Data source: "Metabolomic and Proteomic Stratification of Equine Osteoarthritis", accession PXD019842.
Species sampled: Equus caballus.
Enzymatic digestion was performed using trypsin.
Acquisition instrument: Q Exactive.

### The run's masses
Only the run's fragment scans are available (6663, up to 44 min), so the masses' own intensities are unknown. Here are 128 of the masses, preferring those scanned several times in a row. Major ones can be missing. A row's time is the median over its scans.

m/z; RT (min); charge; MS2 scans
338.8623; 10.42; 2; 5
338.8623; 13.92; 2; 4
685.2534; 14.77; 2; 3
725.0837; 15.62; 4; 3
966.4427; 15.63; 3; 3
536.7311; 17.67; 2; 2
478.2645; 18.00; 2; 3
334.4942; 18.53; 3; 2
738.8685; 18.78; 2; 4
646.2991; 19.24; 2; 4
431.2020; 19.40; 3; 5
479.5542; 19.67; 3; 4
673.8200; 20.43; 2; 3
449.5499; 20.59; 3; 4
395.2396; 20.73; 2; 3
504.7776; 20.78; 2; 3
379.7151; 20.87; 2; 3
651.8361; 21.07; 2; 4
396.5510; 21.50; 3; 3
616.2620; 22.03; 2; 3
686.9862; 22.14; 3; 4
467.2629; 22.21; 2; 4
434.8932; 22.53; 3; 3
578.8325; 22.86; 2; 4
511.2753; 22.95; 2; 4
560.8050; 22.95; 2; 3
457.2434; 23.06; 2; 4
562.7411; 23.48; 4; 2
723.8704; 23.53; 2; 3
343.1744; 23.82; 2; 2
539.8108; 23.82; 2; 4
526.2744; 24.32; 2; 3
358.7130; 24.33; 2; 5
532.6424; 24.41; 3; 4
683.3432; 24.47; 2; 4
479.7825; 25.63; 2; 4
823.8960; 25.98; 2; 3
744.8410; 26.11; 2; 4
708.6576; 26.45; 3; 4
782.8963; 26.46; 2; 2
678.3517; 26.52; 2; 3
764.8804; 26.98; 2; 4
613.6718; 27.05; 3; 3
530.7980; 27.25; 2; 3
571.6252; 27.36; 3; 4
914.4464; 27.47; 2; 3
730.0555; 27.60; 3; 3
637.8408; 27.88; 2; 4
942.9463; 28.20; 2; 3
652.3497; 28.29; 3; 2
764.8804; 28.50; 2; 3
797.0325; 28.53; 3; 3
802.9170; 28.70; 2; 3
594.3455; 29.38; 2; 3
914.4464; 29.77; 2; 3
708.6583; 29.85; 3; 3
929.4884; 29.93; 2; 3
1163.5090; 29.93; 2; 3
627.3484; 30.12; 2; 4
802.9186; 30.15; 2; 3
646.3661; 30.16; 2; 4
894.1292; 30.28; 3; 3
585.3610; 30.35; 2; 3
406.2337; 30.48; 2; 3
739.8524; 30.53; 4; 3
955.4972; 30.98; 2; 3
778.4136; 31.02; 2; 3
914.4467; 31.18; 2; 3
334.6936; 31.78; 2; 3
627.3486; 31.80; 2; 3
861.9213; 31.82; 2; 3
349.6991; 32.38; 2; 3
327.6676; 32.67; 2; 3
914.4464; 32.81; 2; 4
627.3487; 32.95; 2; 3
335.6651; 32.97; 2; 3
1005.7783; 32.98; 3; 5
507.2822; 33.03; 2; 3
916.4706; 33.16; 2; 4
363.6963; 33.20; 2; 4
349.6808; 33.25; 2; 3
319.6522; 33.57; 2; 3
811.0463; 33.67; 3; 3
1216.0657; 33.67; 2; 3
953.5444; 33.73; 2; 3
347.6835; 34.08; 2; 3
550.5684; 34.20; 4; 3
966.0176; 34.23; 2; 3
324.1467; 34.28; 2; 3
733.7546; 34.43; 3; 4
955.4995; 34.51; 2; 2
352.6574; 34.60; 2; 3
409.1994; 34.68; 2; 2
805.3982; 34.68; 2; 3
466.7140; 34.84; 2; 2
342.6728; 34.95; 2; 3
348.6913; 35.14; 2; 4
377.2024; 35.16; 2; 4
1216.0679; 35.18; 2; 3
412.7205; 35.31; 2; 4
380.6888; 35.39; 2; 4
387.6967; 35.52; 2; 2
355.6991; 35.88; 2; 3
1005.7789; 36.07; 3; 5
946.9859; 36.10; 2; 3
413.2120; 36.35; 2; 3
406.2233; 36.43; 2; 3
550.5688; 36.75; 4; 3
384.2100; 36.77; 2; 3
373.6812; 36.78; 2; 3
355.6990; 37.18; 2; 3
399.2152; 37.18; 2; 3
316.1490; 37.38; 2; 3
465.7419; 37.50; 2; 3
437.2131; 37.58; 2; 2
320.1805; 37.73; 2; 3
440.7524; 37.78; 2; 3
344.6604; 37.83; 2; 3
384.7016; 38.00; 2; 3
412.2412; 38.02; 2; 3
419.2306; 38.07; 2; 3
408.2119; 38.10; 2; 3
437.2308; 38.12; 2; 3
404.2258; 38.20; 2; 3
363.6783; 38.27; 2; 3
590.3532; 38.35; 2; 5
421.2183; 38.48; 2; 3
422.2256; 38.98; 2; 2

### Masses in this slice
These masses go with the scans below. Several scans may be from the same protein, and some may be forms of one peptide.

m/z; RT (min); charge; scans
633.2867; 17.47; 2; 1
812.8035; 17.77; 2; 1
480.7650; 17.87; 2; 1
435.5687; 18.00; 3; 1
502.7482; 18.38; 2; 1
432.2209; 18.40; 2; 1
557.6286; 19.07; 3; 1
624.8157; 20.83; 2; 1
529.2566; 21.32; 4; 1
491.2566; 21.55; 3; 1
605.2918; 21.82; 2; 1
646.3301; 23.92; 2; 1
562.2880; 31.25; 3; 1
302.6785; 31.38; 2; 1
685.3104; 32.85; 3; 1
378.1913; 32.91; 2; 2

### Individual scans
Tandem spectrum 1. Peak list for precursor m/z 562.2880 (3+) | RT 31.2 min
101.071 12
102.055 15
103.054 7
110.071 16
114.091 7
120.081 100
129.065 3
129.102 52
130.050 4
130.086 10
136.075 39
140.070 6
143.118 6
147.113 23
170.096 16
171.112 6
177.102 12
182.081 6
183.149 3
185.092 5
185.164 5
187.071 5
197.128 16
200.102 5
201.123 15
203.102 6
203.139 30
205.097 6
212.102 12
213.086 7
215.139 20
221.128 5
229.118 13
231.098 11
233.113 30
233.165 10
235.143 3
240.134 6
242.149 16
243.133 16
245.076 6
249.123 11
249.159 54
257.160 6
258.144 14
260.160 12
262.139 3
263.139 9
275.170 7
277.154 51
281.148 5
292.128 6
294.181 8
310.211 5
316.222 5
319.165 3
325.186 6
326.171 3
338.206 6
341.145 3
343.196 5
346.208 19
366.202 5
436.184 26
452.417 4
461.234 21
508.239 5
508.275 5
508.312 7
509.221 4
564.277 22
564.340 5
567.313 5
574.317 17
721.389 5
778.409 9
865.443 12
Fragment matches: -
Proposed peptide: no confident match

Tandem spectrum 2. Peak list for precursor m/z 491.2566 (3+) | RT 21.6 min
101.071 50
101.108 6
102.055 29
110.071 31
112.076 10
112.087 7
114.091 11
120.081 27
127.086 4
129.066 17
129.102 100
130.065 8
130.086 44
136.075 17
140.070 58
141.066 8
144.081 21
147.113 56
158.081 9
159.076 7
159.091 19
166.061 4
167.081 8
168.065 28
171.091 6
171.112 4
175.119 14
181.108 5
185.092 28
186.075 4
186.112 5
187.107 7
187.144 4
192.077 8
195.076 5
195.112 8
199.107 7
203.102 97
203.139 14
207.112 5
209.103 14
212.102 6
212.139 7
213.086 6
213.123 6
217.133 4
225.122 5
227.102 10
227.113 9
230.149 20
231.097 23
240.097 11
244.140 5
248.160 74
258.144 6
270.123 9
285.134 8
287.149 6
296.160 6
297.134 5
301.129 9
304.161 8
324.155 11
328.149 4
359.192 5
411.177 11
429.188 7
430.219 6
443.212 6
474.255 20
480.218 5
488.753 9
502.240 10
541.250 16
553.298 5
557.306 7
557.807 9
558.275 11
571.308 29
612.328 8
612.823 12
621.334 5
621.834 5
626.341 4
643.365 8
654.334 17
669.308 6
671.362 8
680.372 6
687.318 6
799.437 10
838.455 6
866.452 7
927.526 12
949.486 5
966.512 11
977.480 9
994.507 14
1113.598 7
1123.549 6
Fragment matches: 147.11: y1+, 248.16: y2+, 474.26: y4+, 571.31: y5+, 927.53: y8+, 1113.60: y9+, 557.31: y9++, 621.33: y10++, 231.10: b2+, 129.10: y1-H2O+, 130.09: y1-NH3+, 230.15: y2-H2O+, 359.19: y3-H2O+, 553.30: y5-H2O+, 612.33: y10-H2O++, 612.82: y10-NH3++, 213.09: b2-H2O+, 203.10: a2+, 324.16: internal PPE, 328.15: internal PET, 430.22: internal WSR, 558.28: internal QWSR, 101.07: Q immonium, 101.11: K immonium, 102.06: E immonium, 112.09: R-NH3 immonium, 159.09: W immonium, 557.81: y9++ isotope, 621.83: y10++ isotope
Proposed peptide: TEQWSRLPPETK (confidence 0.99)
Protein: C4a anaphylatoxin (LOC100059239, A0A9L0R7H5)

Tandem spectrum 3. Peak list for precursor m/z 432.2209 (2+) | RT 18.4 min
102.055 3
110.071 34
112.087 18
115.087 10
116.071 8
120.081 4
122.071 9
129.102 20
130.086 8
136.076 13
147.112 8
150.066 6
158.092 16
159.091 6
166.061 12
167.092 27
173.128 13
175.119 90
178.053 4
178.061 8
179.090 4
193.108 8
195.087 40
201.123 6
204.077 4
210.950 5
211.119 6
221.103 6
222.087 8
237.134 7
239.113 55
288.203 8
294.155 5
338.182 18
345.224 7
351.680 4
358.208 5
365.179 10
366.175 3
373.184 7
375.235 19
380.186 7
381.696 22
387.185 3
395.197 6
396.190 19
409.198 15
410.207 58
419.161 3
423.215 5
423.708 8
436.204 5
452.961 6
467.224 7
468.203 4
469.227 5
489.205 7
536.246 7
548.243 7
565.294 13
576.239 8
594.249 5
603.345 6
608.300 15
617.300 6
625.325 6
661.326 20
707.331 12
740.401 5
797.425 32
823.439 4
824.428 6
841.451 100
Fragment matches: 175.12: y1+, 288.20: y2+, 375.24: y3+, 625.33: y5+, 381.70: y6++, 239.11: b2+, 338.18: b3+, 489.21: b4+, 576.24: b5+, 158.09: y1-NH3+, 358.21: y3-NH3+, 608.30: y5-NH3+, 373.18: y6-NH3++, 221.10: b2-H2O+, 211.12: a2+, 548.24: a5+, 423.22: parent-H2O++, 423.71: parent-NH3++, 110.07: H immonium, 112.09: R-NH3 immonium
Proposed peptide: THVESLR and a sodium ion in place of a proton (+21.982 Da), position not fixed by the fragments (confidence 0.90)
Protein: Apolipoprotein A-I (APOA1, A0A9L0RR06)

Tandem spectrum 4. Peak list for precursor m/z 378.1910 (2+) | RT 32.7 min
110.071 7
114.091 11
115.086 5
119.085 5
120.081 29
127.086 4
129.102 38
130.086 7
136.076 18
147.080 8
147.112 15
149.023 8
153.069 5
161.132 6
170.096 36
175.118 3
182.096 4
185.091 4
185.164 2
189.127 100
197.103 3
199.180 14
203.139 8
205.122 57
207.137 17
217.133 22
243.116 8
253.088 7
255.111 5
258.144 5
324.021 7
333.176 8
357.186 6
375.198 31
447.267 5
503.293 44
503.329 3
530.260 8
Fragment matches: -
Proposed peptide: no peptide assigned

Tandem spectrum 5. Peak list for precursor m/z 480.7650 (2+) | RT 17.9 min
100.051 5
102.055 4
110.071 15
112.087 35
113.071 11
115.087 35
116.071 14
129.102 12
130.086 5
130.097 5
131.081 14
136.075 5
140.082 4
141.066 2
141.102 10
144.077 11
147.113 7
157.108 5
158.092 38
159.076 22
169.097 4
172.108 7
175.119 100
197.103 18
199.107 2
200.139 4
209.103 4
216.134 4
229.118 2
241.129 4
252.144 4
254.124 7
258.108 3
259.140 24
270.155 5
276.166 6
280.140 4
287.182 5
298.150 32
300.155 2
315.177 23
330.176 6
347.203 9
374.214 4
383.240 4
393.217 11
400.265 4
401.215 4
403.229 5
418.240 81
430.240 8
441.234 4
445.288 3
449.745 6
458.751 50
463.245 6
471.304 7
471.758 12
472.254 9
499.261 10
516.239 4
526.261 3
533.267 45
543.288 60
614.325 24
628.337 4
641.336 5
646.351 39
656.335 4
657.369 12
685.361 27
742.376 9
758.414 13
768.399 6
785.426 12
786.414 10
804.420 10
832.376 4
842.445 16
Fragment matches: 175.12: y1+, 276.17: y2+, 347.20: y3+, 418.24: y4+, 533.27: y5+, 646.35: y6+, 430.24: y8++, 159.08: b2+, 315.18: b3+, 543.29: b5+, 614.33: b6+, 685.36: b7+, 786.41: b8+, 157.11: y1-H2O+, 158.09: y1-NH3+, 259.14: y2-NH3+, 330.18: y3-NH3+, 401.22: y4-NH3+, 516.24: y5-NH3+, 628.34: y6-H2O+, 785.43: y7-NH3+, 393.22: y7-NH3++, 842.45: y8-NH3+, 141.07: b2-H2O+, 298.15: b3-NH3+, 526.26: b5-NH3+, 768.40: b8-H2O+, 131.08: a2+, 287.18: a3+, 657.37: a7+, 758.41: a8+, 471.76: parent-H2O++, 472.25: parent-NH3++, 229.12: internal ID, 258.11: internal DAA, 300.16: internal IDA, 112.09: R-NH3 immonium
Proposed peptide: TGRIDAATR (confidence 0.99)
Protein: Fibrinogen gamma chain (FGG, F6W2Y1)

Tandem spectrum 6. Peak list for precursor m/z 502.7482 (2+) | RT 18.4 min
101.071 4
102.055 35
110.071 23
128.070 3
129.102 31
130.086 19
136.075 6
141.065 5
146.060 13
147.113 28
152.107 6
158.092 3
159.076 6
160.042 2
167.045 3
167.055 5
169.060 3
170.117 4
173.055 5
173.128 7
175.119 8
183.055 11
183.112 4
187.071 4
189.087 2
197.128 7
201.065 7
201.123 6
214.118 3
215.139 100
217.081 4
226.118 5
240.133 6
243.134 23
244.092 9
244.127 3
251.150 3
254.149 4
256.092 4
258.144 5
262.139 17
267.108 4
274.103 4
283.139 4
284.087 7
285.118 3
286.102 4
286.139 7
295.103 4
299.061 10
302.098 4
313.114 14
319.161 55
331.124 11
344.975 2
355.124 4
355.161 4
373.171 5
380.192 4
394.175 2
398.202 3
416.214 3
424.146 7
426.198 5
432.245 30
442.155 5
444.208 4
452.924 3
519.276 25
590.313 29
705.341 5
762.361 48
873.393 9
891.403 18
Fragment matches: 147.11: y1+, 262.14: y2+, 319.16: y3+, 432.25: y4+, 519.28: y5+, 590.31: y6+, 705.34: y7+, 762.36: y8+, 891.40: y9+, 243.13: b2+, 129.10: y1-H2O+, 130.09: y1-NH3+, 244.13: y2-H2O+, 373.17: y8-NH3++, 873.39: y9-H2O+, 215.14: a2+, 141.07: internal AS-H2O, 159.08: internal AS, 169.06: internal EG-H2O, 173.06: internal GD, 173.13: internal SL-CO, 183.11: internal SL-H2O, 187.07: internal EG, 201.12: internal SL, 240.13: internal SLG-H2O, 244.09: internal GDA, 256.09: internal DAS-H2O, 258.14: internal SLG, 274.10: internal DAS, 284.09: internal EGD-H2O, 286.14: internal LGD, 302.10: internal EGD, 331.12: internal GDAS, 102.06: E immonium
Proposed peptide: LEGDASLGDK (confidence 0.99)
Protein: AHNAK nucleoprotein 2 (A0A5F5PN84)

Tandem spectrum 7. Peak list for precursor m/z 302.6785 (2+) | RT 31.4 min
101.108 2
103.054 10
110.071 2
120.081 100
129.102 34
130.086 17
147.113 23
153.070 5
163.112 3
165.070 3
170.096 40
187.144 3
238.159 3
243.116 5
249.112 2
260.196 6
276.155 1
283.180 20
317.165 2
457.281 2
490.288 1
Fragment matches: -
Proposed peptide: unknown

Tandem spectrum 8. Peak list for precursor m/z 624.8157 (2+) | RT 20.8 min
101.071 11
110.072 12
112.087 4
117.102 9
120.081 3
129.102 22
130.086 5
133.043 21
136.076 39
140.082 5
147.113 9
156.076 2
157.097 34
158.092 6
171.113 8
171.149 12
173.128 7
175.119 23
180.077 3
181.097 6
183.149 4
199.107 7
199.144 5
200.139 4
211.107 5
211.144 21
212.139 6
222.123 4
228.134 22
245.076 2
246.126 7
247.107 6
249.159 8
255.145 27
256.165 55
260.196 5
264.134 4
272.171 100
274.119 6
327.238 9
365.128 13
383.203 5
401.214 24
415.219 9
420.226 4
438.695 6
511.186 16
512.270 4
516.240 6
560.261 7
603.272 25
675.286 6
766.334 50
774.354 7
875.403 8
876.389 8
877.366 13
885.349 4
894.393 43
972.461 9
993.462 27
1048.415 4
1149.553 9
Fragment matches: 175.12: y1+, 272.17: y2+, 401.21: y3+, 516.24: y4+, 603.27: y5+, 766.33: y6+, 894.39: y7+, 993.46: y8+, 1149.55: y10+, 157.10: b2+, 256.17: b3+, 158.09: y1-NH3+, 255.15: y2-NH3+, 383.20: y3-H2O+, 876.39: y7-H2O+, 877.37: y7-NH3+, 438.70: y7-H2O++, 129.10: a2+, 171.15: internal VV-CO, 199.14: internal VV, 200.14: internal VQ-CO, 228.13: internal VQ, 245.08: internal DE, 101.07: Q immonium, 112.09: R-NH3 immonium, 136.08: Y immonium
Proposed peptide: VGVVQYSDEPR (confidence 0.99)
Protein: Collagen alpha-3(VI) chain (COL6A3, A0A5F5PTP6)

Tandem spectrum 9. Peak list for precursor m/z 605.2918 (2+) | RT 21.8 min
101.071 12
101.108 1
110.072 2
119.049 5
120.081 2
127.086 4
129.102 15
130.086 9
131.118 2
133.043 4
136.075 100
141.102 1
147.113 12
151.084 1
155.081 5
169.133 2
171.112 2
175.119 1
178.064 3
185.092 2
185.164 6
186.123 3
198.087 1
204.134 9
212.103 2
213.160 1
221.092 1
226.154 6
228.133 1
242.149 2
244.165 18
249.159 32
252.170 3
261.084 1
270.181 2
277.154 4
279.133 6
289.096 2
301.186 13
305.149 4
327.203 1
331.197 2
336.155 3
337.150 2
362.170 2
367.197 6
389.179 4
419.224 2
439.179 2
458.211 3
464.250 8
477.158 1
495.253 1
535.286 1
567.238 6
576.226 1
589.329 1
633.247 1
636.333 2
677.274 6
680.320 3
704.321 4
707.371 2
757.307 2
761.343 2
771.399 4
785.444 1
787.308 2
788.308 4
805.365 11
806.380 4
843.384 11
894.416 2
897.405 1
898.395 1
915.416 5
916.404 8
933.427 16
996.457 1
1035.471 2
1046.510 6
Fragment matches: 147.11: y1+, 204.13: y2+, 367.20: y3+, 704.32: y6+, 805.37: y7+, 933.43: y8+, 1046.51: y9+, 277.15: b2+, 843.38: b7+, 129.10: y1-H2O+, 130.09: y1-NH3+, 186.12: y2-H2O+, 915.42: y8-H2O+, 916.40: y8-NH3+, 458.21: y8-H2O++, 249.16: a2+, 221.09: internal YG, 242.15: internal LQ, 439.18: internal TVTD(+21.98), 101.07: Q immonium, 101.11: K immonium, 136.08: Y immonium
Proposed peptide: YLQTVTDYGK with a sodium ion in place of a proton (+21.982 Da) (unlocalised) (confidence 0.90)
Protein: Apolipoprotein A-II (APOA2, P83704)

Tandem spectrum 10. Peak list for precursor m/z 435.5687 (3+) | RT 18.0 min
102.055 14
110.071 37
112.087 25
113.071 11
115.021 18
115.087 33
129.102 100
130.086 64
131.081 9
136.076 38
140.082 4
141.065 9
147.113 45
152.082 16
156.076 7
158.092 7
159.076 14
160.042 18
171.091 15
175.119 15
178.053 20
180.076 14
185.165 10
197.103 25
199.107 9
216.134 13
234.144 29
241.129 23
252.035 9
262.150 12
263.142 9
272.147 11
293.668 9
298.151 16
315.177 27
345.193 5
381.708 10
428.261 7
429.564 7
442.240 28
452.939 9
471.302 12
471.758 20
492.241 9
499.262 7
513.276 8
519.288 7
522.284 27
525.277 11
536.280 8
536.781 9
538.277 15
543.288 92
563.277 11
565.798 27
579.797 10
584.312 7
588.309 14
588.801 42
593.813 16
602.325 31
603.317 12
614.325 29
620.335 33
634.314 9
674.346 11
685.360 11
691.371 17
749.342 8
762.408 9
Compared with scan 5, the neutral mass is about 344.17 Da heavier. The peaks in common include scan 5's b2+, b3+, b5+, b6+ and b7+. Moved by the same mass, divided by the ion's charge: scan 5's y1+ to 519.29 (y4+ here), y2+ to 620.34 (y5+ here), y3+ to 691.37 (y6+ here), y4+ to 762.41 (y7+ here), y8++ to 602.33 (y11++ here).
Fragment matches: 147.11: y1+, 234.14: y2+, 519.29: y4+, 620.34: y5+, 691.37: y6+, 762.41: y7+, 381.71: y7++, 602.33: y11++, 159.08: b2+, 315.18: b3+, 158.09: b3++, 428.26: b4+, 543.29: b5+, 272.15: b5++, 614.33: b6+, 685.36: b7+, 471.76: b9++, 536.28: b10++, 579.80: b11++, 129.10: y1-H2O+, 130.09: y1-NH3+, 216.13: y2-H2O+, 674.35: y6-NH3+, 593.81: y11-NH3++, 141.07: b2-H2O+, 298.15: b3-NH3+, 525.28: b5-H2O+, 263.14: b5-H2O++, 131.08: a2+, 429.56: parent-H2O+++, 442.24: internal GRID, 102.06: E immonium, 112.09: R-NH3 immonium, 536.78: b10++ isotope
Proposed peptide: TGRIDAATRESK (confidence 0.99)
Protein: Fibrinogen gamma chain (FGG, F6W2Y1)

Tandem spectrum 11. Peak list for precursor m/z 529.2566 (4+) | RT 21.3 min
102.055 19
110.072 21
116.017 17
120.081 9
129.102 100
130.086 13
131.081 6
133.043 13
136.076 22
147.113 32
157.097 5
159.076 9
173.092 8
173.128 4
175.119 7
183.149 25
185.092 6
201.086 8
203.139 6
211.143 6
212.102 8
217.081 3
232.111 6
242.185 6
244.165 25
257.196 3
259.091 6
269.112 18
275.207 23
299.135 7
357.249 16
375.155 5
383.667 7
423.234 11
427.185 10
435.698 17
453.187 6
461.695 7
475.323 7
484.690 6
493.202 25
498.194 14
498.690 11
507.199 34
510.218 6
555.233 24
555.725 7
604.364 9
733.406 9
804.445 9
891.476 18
Fragment matches: 147.11: y1+, 275.21: y2+, 475.32: y4+, 604.36: y5+, 733.41: y6+, 804.45: y7+, 891.48: y8+, 555.23: b4+, 383.67: b6++, 427.19: b7++, 507.20: b8++, 555.73: b9++, 129.10: y1-H2O+, 130.09: y1-NH3+, 257.20: y2-H2O+, 269.11: b4-H2O++, 375.16: b6-NH3++, 498.19: b8-H2O++, 498.69: b8-NH3++, 299.14: internal PNS, 102.06: E immonium, 110.07: H immonium, 133.04: C(cam) immonium
Proposed peptide: KC(+57.02)EHPNSC(+57.02)PLSAEESIKK (confidence 0.99)
Protein: Integrin beta-like protein 1 (ITGBL1, A0A9L0SZM1)

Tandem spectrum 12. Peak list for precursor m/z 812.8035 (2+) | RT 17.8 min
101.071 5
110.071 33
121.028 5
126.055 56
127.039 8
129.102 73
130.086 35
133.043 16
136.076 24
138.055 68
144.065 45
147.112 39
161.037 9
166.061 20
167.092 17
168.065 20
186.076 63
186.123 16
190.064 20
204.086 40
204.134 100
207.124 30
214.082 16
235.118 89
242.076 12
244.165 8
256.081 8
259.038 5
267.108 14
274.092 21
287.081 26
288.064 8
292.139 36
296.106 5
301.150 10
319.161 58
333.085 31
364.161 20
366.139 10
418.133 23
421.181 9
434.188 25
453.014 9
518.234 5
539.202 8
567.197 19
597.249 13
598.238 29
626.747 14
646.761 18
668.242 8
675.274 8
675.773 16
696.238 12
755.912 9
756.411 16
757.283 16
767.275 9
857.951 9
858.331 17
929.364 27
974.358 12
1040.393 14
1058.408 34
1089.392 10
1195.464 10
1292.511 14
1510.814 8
Fragment matches: 147.11: y1+, 204.13: y2+, 319.16: y3+, 434.19: y4+, 597.25: y5+, 757.28: y6+, 858.33: y7+, 929.36: y8+, 1058.41: y9+, 1195.46: y10+, 598.24: y10++, 1292.51: y11+, 646.76: y11++, 333.09: b2+, 567.20: b4+, 696.24: b5+, 767.28: b6+, 129.10: y1-H2O+, 130.09: y1-NH3+, 186.12: y2-H2O+, 301.15: y3-H2O+, 1040.39: y9-H2O+, 190.06: a1+, 539.20: a4+, 668.24: a5+, 364.16: internal PHE, 110.07: H immonium, 133.04: C(cam) immonium, 136.08: Y immonium
Proposed peptide: (+57.02)-C(+57.02)DPHEATC(+57.02)YDDGK (confidence 0.60); alternatively C(+57.02)D(+57.02)PHEATC(+57.02)YDDGK (confidence 0.30)
Protein: Fibronectin (FN1, Q28377)

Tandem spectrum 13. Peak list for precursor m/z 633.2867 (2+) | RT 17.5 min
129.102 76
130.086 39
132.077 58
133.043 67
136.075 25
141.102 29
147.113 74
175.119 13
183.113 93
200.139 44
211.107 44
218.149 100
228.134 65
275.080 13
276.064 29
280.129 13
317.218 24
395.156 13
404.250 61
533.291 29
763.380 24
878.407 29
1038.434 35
Fragment matches: 147.11: y1+, 218.15: y2+, 317.22: y3+, 404.25: y4+, 533.29: y5+, 763.38: y7+, 878.41: y8+, 1038.43: y9+, 228.13: b2+, 129.10: y1-H2O+, 130.09: y1-NH3+, 211.11: b2-NH3+, 200.14: a2+, 275.08: internal NC(+57.02), 276.06: internal C(+57.02)D, 133.04: C(cam) immonium
Proposed peptide: LNC(+57.02)DETESVAK (confidence 0.99)
Protein: Histidine-rich glycoprotein (hrg, A0A915VF08)

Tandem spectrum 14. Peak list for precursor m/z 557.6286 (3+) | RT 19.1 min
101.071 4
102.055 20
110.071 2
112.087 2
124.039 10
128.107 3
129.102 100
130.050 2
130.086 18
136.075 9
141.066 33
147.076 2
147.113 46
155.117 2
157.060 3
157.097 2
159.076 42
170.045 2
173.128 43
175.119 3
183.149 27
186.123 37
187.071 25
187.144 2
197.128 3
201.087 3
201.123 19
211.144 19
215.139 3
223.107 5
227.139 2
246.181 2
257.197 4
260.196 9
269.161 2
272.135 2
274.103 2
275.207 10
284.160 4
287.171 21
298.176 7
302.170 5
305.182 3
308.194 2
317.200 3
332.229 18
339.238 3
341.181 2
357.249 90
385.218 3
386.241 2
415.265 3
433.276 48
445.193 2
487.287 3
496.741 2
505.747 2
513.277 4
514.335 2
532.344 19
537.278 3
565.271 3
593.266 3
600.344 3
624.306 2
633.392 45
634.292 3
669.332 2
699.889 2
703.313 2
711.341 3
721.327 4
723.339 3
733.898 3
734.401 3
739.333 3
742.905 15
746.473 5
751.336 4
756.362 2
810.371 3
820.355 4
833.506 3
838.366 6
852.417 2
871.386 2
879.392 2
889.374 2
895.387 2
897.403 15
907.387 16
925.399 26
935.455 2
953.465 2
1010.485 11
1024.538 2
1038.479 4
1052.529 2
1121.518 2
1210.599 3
Fragment matches: 147.11: y1+, 275.21: y2+, 332.23: y3+, 433.28: y4+, 532.34: y5+, 633.39: y6+, 317.20: y6++, 746.47: y7+, 833.51: y8+, 742.91: y14++, 187.07: b2+, 274.10: b3+, 593.27: b5+, 751.34: b7+, 838.37: b8+, 925.40: b9+, 1038.48: b10+, 129.10: y1-H2O+, 130.09: y1-NH3+, 257.20: y2-H2O+, 415.27: y4-H2O+, 514.34: y5-H2O+, 308.19: y6-H2O++, 733.90: y14-H2O++, 820.36: b8-H2O+, 907.39: b9-H2O+, 1121.52: b11-H2O+, 159.08: a2+, 565.27: a5+, 723.34: a7+, 810.37: a8+, 897.40: a9+, 1010.49: a10+, 269.16: internal TGK-H2O, 284.16: internal SIT-H2O, 287.17: internal TGK, 302.17: internal SIT, 386.24: internal VTGK, 102.06: E immonium, 112.09: R-NH3 immonium, 136.08: Y immonium, 734.40: y14-H2O++ isotope
Proposed peptide: GESYRGTSSITVTGKK (confidence 0.99)
Protein: Plasminogen (PLG, A0A9L0SQ87)

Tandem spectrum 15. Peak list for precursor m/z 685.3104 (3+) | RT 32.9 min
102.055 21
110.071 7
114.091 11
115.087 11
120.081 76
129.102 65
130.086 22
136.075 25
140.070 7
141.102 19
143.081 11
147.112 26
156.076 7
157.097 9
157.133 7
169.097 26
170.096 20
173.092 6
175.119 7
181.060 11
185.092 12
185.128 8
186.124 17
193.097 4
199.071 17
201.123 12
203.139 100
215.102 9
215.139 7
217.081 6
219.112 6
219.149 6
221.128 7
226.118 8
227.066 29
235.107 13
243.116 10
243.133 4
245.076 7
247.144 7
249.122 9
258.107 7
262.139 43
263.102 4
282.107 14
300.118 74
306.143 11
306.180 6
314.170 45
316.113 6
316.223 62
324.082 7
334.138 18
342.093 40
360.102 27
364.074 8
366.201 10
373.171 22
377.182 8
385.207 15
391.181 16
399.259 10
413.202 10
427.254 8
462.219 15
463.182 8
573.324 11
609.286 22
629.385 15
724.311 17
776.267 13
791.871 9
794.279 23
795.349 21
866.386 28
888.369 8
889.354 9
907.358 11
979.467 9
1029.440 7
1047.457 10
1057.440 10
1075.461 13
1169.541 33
Fragment matches: 147.11: y1+, 262.14: y2+, 391.18: y3+, 462.22: y4+, 609.29: y5+, 724.31: y6+, 795.35: y7+, 866.39: y8+, 979.47: y9+, 245.08: b2+, 360.10: b3+, 794.28: b7+, 907.36: b8+, 1075.46: b10+, 129.10: y1-H2O+, 130.09: y1-NH3+, 373.17: y3-H2O+, 227.07: b2-H2O+, 342.09: b3-H2O+, 776.27: b7-H2O+, 889.35: b8-H2O+, 1057.44: b10-H2O+, 102.06: a1+, 217.08: a2+, 1047.46: a10+, 258.11: internal AAD, 316.11: internal AED, 334.14: internal ADF, 413.20: internal DLPS, 463.18: internal DFAE, 120.08: F immonium
Proposed peptide: EDDLPSDLPALAADFAEDK and a sodium ion in place of a proton (+21.982 Da), position not fixed by the fragments (confidence 0.90)
Protein: Albumin (ALB, P35747)

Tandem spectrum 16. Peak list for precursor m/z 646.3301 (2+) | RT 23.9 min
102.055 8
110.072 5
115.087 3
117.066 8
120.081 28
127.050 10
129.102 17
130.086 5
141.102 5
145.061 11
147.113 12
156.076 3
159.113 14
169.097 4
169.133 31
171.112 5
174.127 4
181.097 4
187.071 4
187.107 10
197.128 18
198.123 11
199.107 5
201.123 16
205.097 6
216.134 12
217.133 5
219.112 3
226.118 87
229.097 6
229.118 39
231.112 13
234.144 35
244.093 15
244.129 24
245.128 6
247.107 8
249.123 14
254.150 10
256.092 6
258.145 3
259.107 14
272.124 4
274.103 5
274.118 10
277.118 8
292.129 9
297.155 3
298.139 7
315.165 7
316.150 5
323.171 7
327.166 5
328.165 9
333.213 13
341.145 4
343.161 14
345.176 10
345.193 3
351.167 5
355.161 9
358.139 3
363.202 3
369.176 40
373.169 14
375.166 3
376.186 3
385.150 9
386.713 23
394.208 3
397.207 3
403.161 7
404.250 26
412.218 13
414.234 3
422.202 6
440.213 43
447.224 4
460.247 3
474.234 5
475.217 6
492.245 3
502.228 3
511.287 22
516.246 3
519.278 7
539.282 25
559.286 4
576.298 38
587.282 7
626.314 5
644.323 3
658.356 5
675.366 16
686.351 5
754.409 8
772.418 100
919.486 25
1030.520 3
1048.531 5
Fragment matches: 147.11: y1+, 234.14: y2+, 333.21: y3+, 404.25: y4+, 519.28: y5+, 576.30: y6+, 675.37: y7+, 772.42: y8+, 386.71: y8++, 919.49: y9+, 460.25: y9++, 1048.53: y10+, 145.06: b2+, 244.13: b3+, 373.17: b4+, 129.10: y1-H2O+, 130.09: y1-NH3+, 754.41: y8-H2O+, 1030.52: y10-H2O+, 127.05: b2-H2O+, 226.12: b3-H2O+, 355.16: b4-H2O+, 502.23: b5-H2O+, 117.07: a2+, 216.13: a3+, 345.18: a4+, 159.11: internal SV-CO, 169.10: internal SV-H2O, 169.13: internal PV-CO, 171.11: internal AV, 187.07: internal DA, 187.11: internal SV, 197.13: internal PV, 201.12: internal VE-CO, 217.13: internal FP-CO, 229.12: internal VE, 244.09: internal GDA, 245.13: internal FP, 249.12: internal EF-CO, 254.15: internal PVG, 258.15: internal AVS, 259.11: internal EF-H2O, 272.12: internal VGD, 277.12: internal EF, 298.14: internal SVE-H2O, 316.15: internal SVE, 343.16: internal VGDA, 369.18: internal PVGD, 376.19: internal VEF, 440.21: internal PVGDA, 539.28: internal PVGDAV, 102.06: E immonium, 120.08: F immonium
Proposed peptide: GSVEFPVGDAVSK (confidence 0.99)
Protein: C4a anaphylatoxin (LOC100059239, A0A9L0R7H5)

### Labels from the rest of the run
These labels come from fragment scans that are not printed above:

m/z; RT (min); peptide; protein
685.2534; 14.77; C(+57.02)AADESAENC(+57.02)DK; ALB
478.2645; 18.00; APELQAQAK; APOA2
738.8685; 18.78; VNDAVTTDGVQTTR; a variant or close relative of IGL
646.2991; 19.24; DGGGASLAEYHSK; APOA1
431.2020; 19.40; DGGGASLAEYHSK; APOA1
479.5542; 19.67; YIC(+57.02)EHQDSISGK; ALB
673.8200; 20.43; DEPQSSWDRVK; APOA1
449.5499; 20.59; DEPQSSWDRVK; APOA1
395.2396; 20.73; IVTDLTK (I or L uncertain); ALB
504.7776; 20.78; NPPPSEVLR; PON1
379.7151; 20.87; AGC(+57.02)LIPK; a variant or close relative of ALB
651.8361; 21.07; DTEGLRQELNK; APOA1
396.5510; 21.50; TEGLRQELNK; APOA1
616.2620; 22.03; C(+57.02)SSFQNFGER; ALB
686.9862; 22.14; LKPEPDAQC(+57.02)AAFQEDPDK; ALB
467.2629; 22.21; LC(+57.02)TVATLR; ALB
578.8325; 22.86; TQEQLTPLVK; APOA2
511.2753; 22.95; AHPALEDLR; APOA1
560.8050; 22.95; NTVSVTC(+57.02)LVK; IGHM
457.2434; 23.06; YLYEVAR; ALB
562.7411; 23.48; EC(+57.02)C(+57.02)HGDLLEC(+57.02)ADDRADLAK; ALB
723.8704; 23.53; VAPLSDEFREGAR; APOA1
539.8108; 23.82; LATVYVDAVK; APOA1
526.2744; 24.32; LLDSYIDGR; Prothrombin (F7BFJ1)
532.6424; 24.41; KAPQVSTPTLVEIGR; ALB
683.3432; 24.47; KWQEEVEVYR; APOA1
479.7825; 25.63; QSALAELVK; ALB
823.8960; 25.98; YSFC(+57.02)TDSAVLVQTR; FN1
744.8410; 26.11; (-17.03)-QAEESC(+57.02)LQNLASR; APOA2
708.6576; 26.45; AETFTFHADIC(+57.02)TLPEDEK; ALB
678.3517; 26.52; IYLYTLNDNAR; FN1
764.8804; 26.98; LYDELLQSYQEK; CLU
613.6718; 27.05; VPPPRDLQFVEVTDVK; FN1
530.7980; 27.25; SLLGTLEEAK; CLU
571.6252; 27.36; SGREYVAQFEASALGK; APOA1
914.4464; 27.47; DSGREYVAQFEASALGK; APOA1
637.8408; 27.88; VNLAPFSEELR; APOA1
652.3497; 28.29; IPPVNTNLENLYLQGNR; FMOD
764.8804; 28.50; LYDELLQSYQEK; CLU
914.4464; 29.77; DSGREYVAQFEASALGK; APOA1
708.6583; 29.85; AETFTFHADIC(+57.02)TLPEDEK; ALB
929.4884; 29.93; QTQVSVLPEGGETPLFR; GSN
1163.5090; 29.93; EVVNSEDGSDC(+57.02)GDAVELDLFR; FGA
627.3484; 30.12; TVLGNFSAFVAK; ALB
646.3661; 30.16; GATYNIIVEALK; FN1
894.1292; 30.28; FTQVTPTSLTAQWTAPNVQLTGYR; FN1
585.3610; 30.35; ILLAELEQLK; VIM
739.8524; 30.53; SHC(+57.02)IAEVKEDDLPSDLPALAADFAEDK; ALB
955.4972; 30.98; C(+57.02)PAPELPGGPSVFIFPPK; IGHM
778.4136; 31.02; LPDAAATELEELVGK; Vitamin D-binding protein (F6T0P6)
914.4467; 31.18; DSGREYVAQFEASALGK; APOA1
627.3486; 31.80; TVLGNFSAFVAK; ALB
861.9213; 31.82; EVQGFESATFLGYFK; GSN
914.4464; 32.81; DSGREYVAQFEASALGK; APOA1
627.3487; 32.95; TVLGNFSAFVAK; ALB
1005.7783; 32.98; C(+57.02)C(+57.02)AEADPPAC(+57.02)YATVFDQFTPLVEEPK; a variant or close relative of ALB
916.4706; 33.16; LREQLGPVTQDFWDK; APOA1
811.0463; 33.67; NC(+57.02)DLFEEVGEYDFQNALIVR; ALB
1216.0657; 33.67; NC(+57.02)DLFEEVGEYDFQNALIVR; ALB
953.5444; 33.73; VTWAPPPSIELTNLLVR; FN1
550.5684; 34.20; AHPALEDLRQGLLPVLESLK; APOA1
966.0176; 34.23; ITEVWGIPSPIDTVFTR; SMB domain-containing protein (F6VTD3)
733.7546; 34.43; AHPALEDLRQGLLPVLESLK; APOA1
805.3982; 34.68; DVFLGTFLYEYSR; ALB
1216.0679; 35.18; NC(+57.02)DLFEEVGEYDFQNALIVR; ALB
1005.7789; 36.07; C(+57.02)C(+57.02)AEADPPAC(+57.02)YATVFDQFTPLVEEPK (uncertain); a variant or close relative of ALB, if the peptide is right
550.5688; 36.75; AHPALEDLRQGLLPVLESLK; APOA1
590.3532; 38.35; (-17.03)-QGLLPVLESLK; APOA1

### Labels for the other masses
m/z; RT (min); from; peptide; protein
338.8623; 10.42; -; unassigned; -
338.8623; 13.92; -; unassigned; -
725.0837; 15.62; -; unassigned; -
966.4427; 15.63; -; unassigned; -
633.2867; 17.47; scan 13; LNC(+57.02)DETESVAK; hrg
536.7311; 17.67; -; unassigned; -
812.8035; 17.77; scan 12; (+57.02)-C(+57.02)DPHEATC(+57.02)YDDGK (site uncertain); FN1
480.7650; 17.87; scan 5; TGRIDAATR; FGG
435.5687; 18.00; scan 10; TGRIDAATRESK; FGG
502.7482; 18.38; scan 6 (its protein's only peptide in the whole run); LEGDASLGDK; AHNAK nucleoprotein 2 (A0A5F5PN84) (rests on one peptide)
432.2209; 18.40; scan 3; THVESLR, carrying a sodium ion in place of a proton (+21.982 Da) at an undetermined site; APOA1
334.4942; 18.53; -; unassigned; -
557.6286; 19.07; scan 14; GESYRGTSSITVTGKK; PLG
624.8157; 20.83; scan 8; VGVVQYSDEPR; COL6A3
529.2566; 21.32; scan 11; KC(+57.02)EHPNSC(+57.02)PLSAEESIKK; ITGBL1
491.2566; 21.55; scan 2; TEQWSRLPPETK; C4a anaphylatoxin (A0A9L0R7H5)
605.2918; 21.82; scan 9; YLQTVTDYGK and a sodium ion in place of a proton (+21.982 Da), position not fixed by the fragments; APOA2
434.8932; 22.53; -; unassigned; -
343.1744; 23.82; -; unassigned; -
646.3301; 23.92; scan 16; GSVEFPVGDAVSK; C4a anaphylatoxin (A0A9L0R7H5)
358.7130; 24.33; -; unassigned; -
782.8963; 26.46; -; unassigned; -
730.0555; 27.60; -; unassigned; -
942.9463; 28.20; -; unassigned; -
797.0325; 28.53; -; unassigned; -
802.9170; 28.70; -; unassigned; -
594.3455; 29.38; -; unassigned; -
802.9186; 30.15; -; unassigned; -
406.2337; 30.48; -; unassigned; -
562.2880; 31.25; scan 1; unassigned; -
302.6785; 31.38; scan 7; unassigned; -
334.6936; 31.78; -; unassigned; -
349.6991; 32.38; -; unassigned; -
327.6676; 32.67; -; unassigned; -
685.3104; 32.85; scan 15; EDDLPSDLPALAADFAEDK plus a sodium ion in place of a proton (+21.982 Da), site not determined; ALB
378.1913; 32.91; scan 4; unassigned; -
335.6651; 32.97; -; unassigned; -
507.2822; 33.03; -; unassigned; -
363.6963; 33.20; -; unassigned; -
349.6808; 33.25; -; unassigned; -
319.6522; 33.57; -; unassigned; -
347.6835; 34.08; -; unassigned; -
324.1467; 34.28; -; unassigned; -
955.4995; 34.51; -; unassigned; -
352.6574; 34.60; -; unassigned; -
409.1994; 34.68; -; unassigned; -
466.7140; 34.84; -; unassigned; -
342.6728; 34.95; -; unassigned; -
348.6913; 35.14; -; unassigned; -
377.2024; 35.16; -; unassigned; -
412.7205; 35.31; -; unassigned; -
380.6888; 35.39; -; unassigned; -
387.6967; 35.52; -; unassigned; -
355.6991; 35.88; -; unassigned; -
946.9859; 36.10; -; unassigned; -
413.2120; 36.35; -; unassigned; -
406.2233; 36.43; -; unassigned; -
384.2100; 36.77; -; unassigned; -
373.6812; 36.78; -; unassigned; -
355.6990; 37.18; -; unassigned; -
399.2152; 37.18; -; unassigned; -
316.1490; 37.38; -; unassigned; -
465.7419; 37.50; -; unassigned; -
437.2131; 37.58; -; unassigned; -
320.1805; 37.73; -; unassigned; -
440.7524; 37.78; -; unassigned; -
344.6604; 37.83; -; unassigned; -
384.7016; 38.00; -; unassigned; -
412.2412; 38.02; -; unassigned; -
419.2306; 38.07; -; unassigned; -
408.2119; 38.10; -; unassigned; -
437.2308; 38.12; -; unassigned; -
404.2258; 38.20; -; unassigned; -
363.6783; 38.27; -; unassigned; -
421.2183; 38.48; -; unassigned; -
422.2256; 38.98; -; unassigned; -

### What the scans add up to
- Scans 2 and 16: 2 peptides of C4a anaphylatoxin (LOC100059239, A0A9L0R7H5). These scans cover residues 917-929 and 1031-1042 of its 1744 residues.
- Scans 5 and 10: 2 peptides of Fibrinogen gamma chain (FGG, F6W2Y1). These scans cover residues 102-113 of its 444 residues.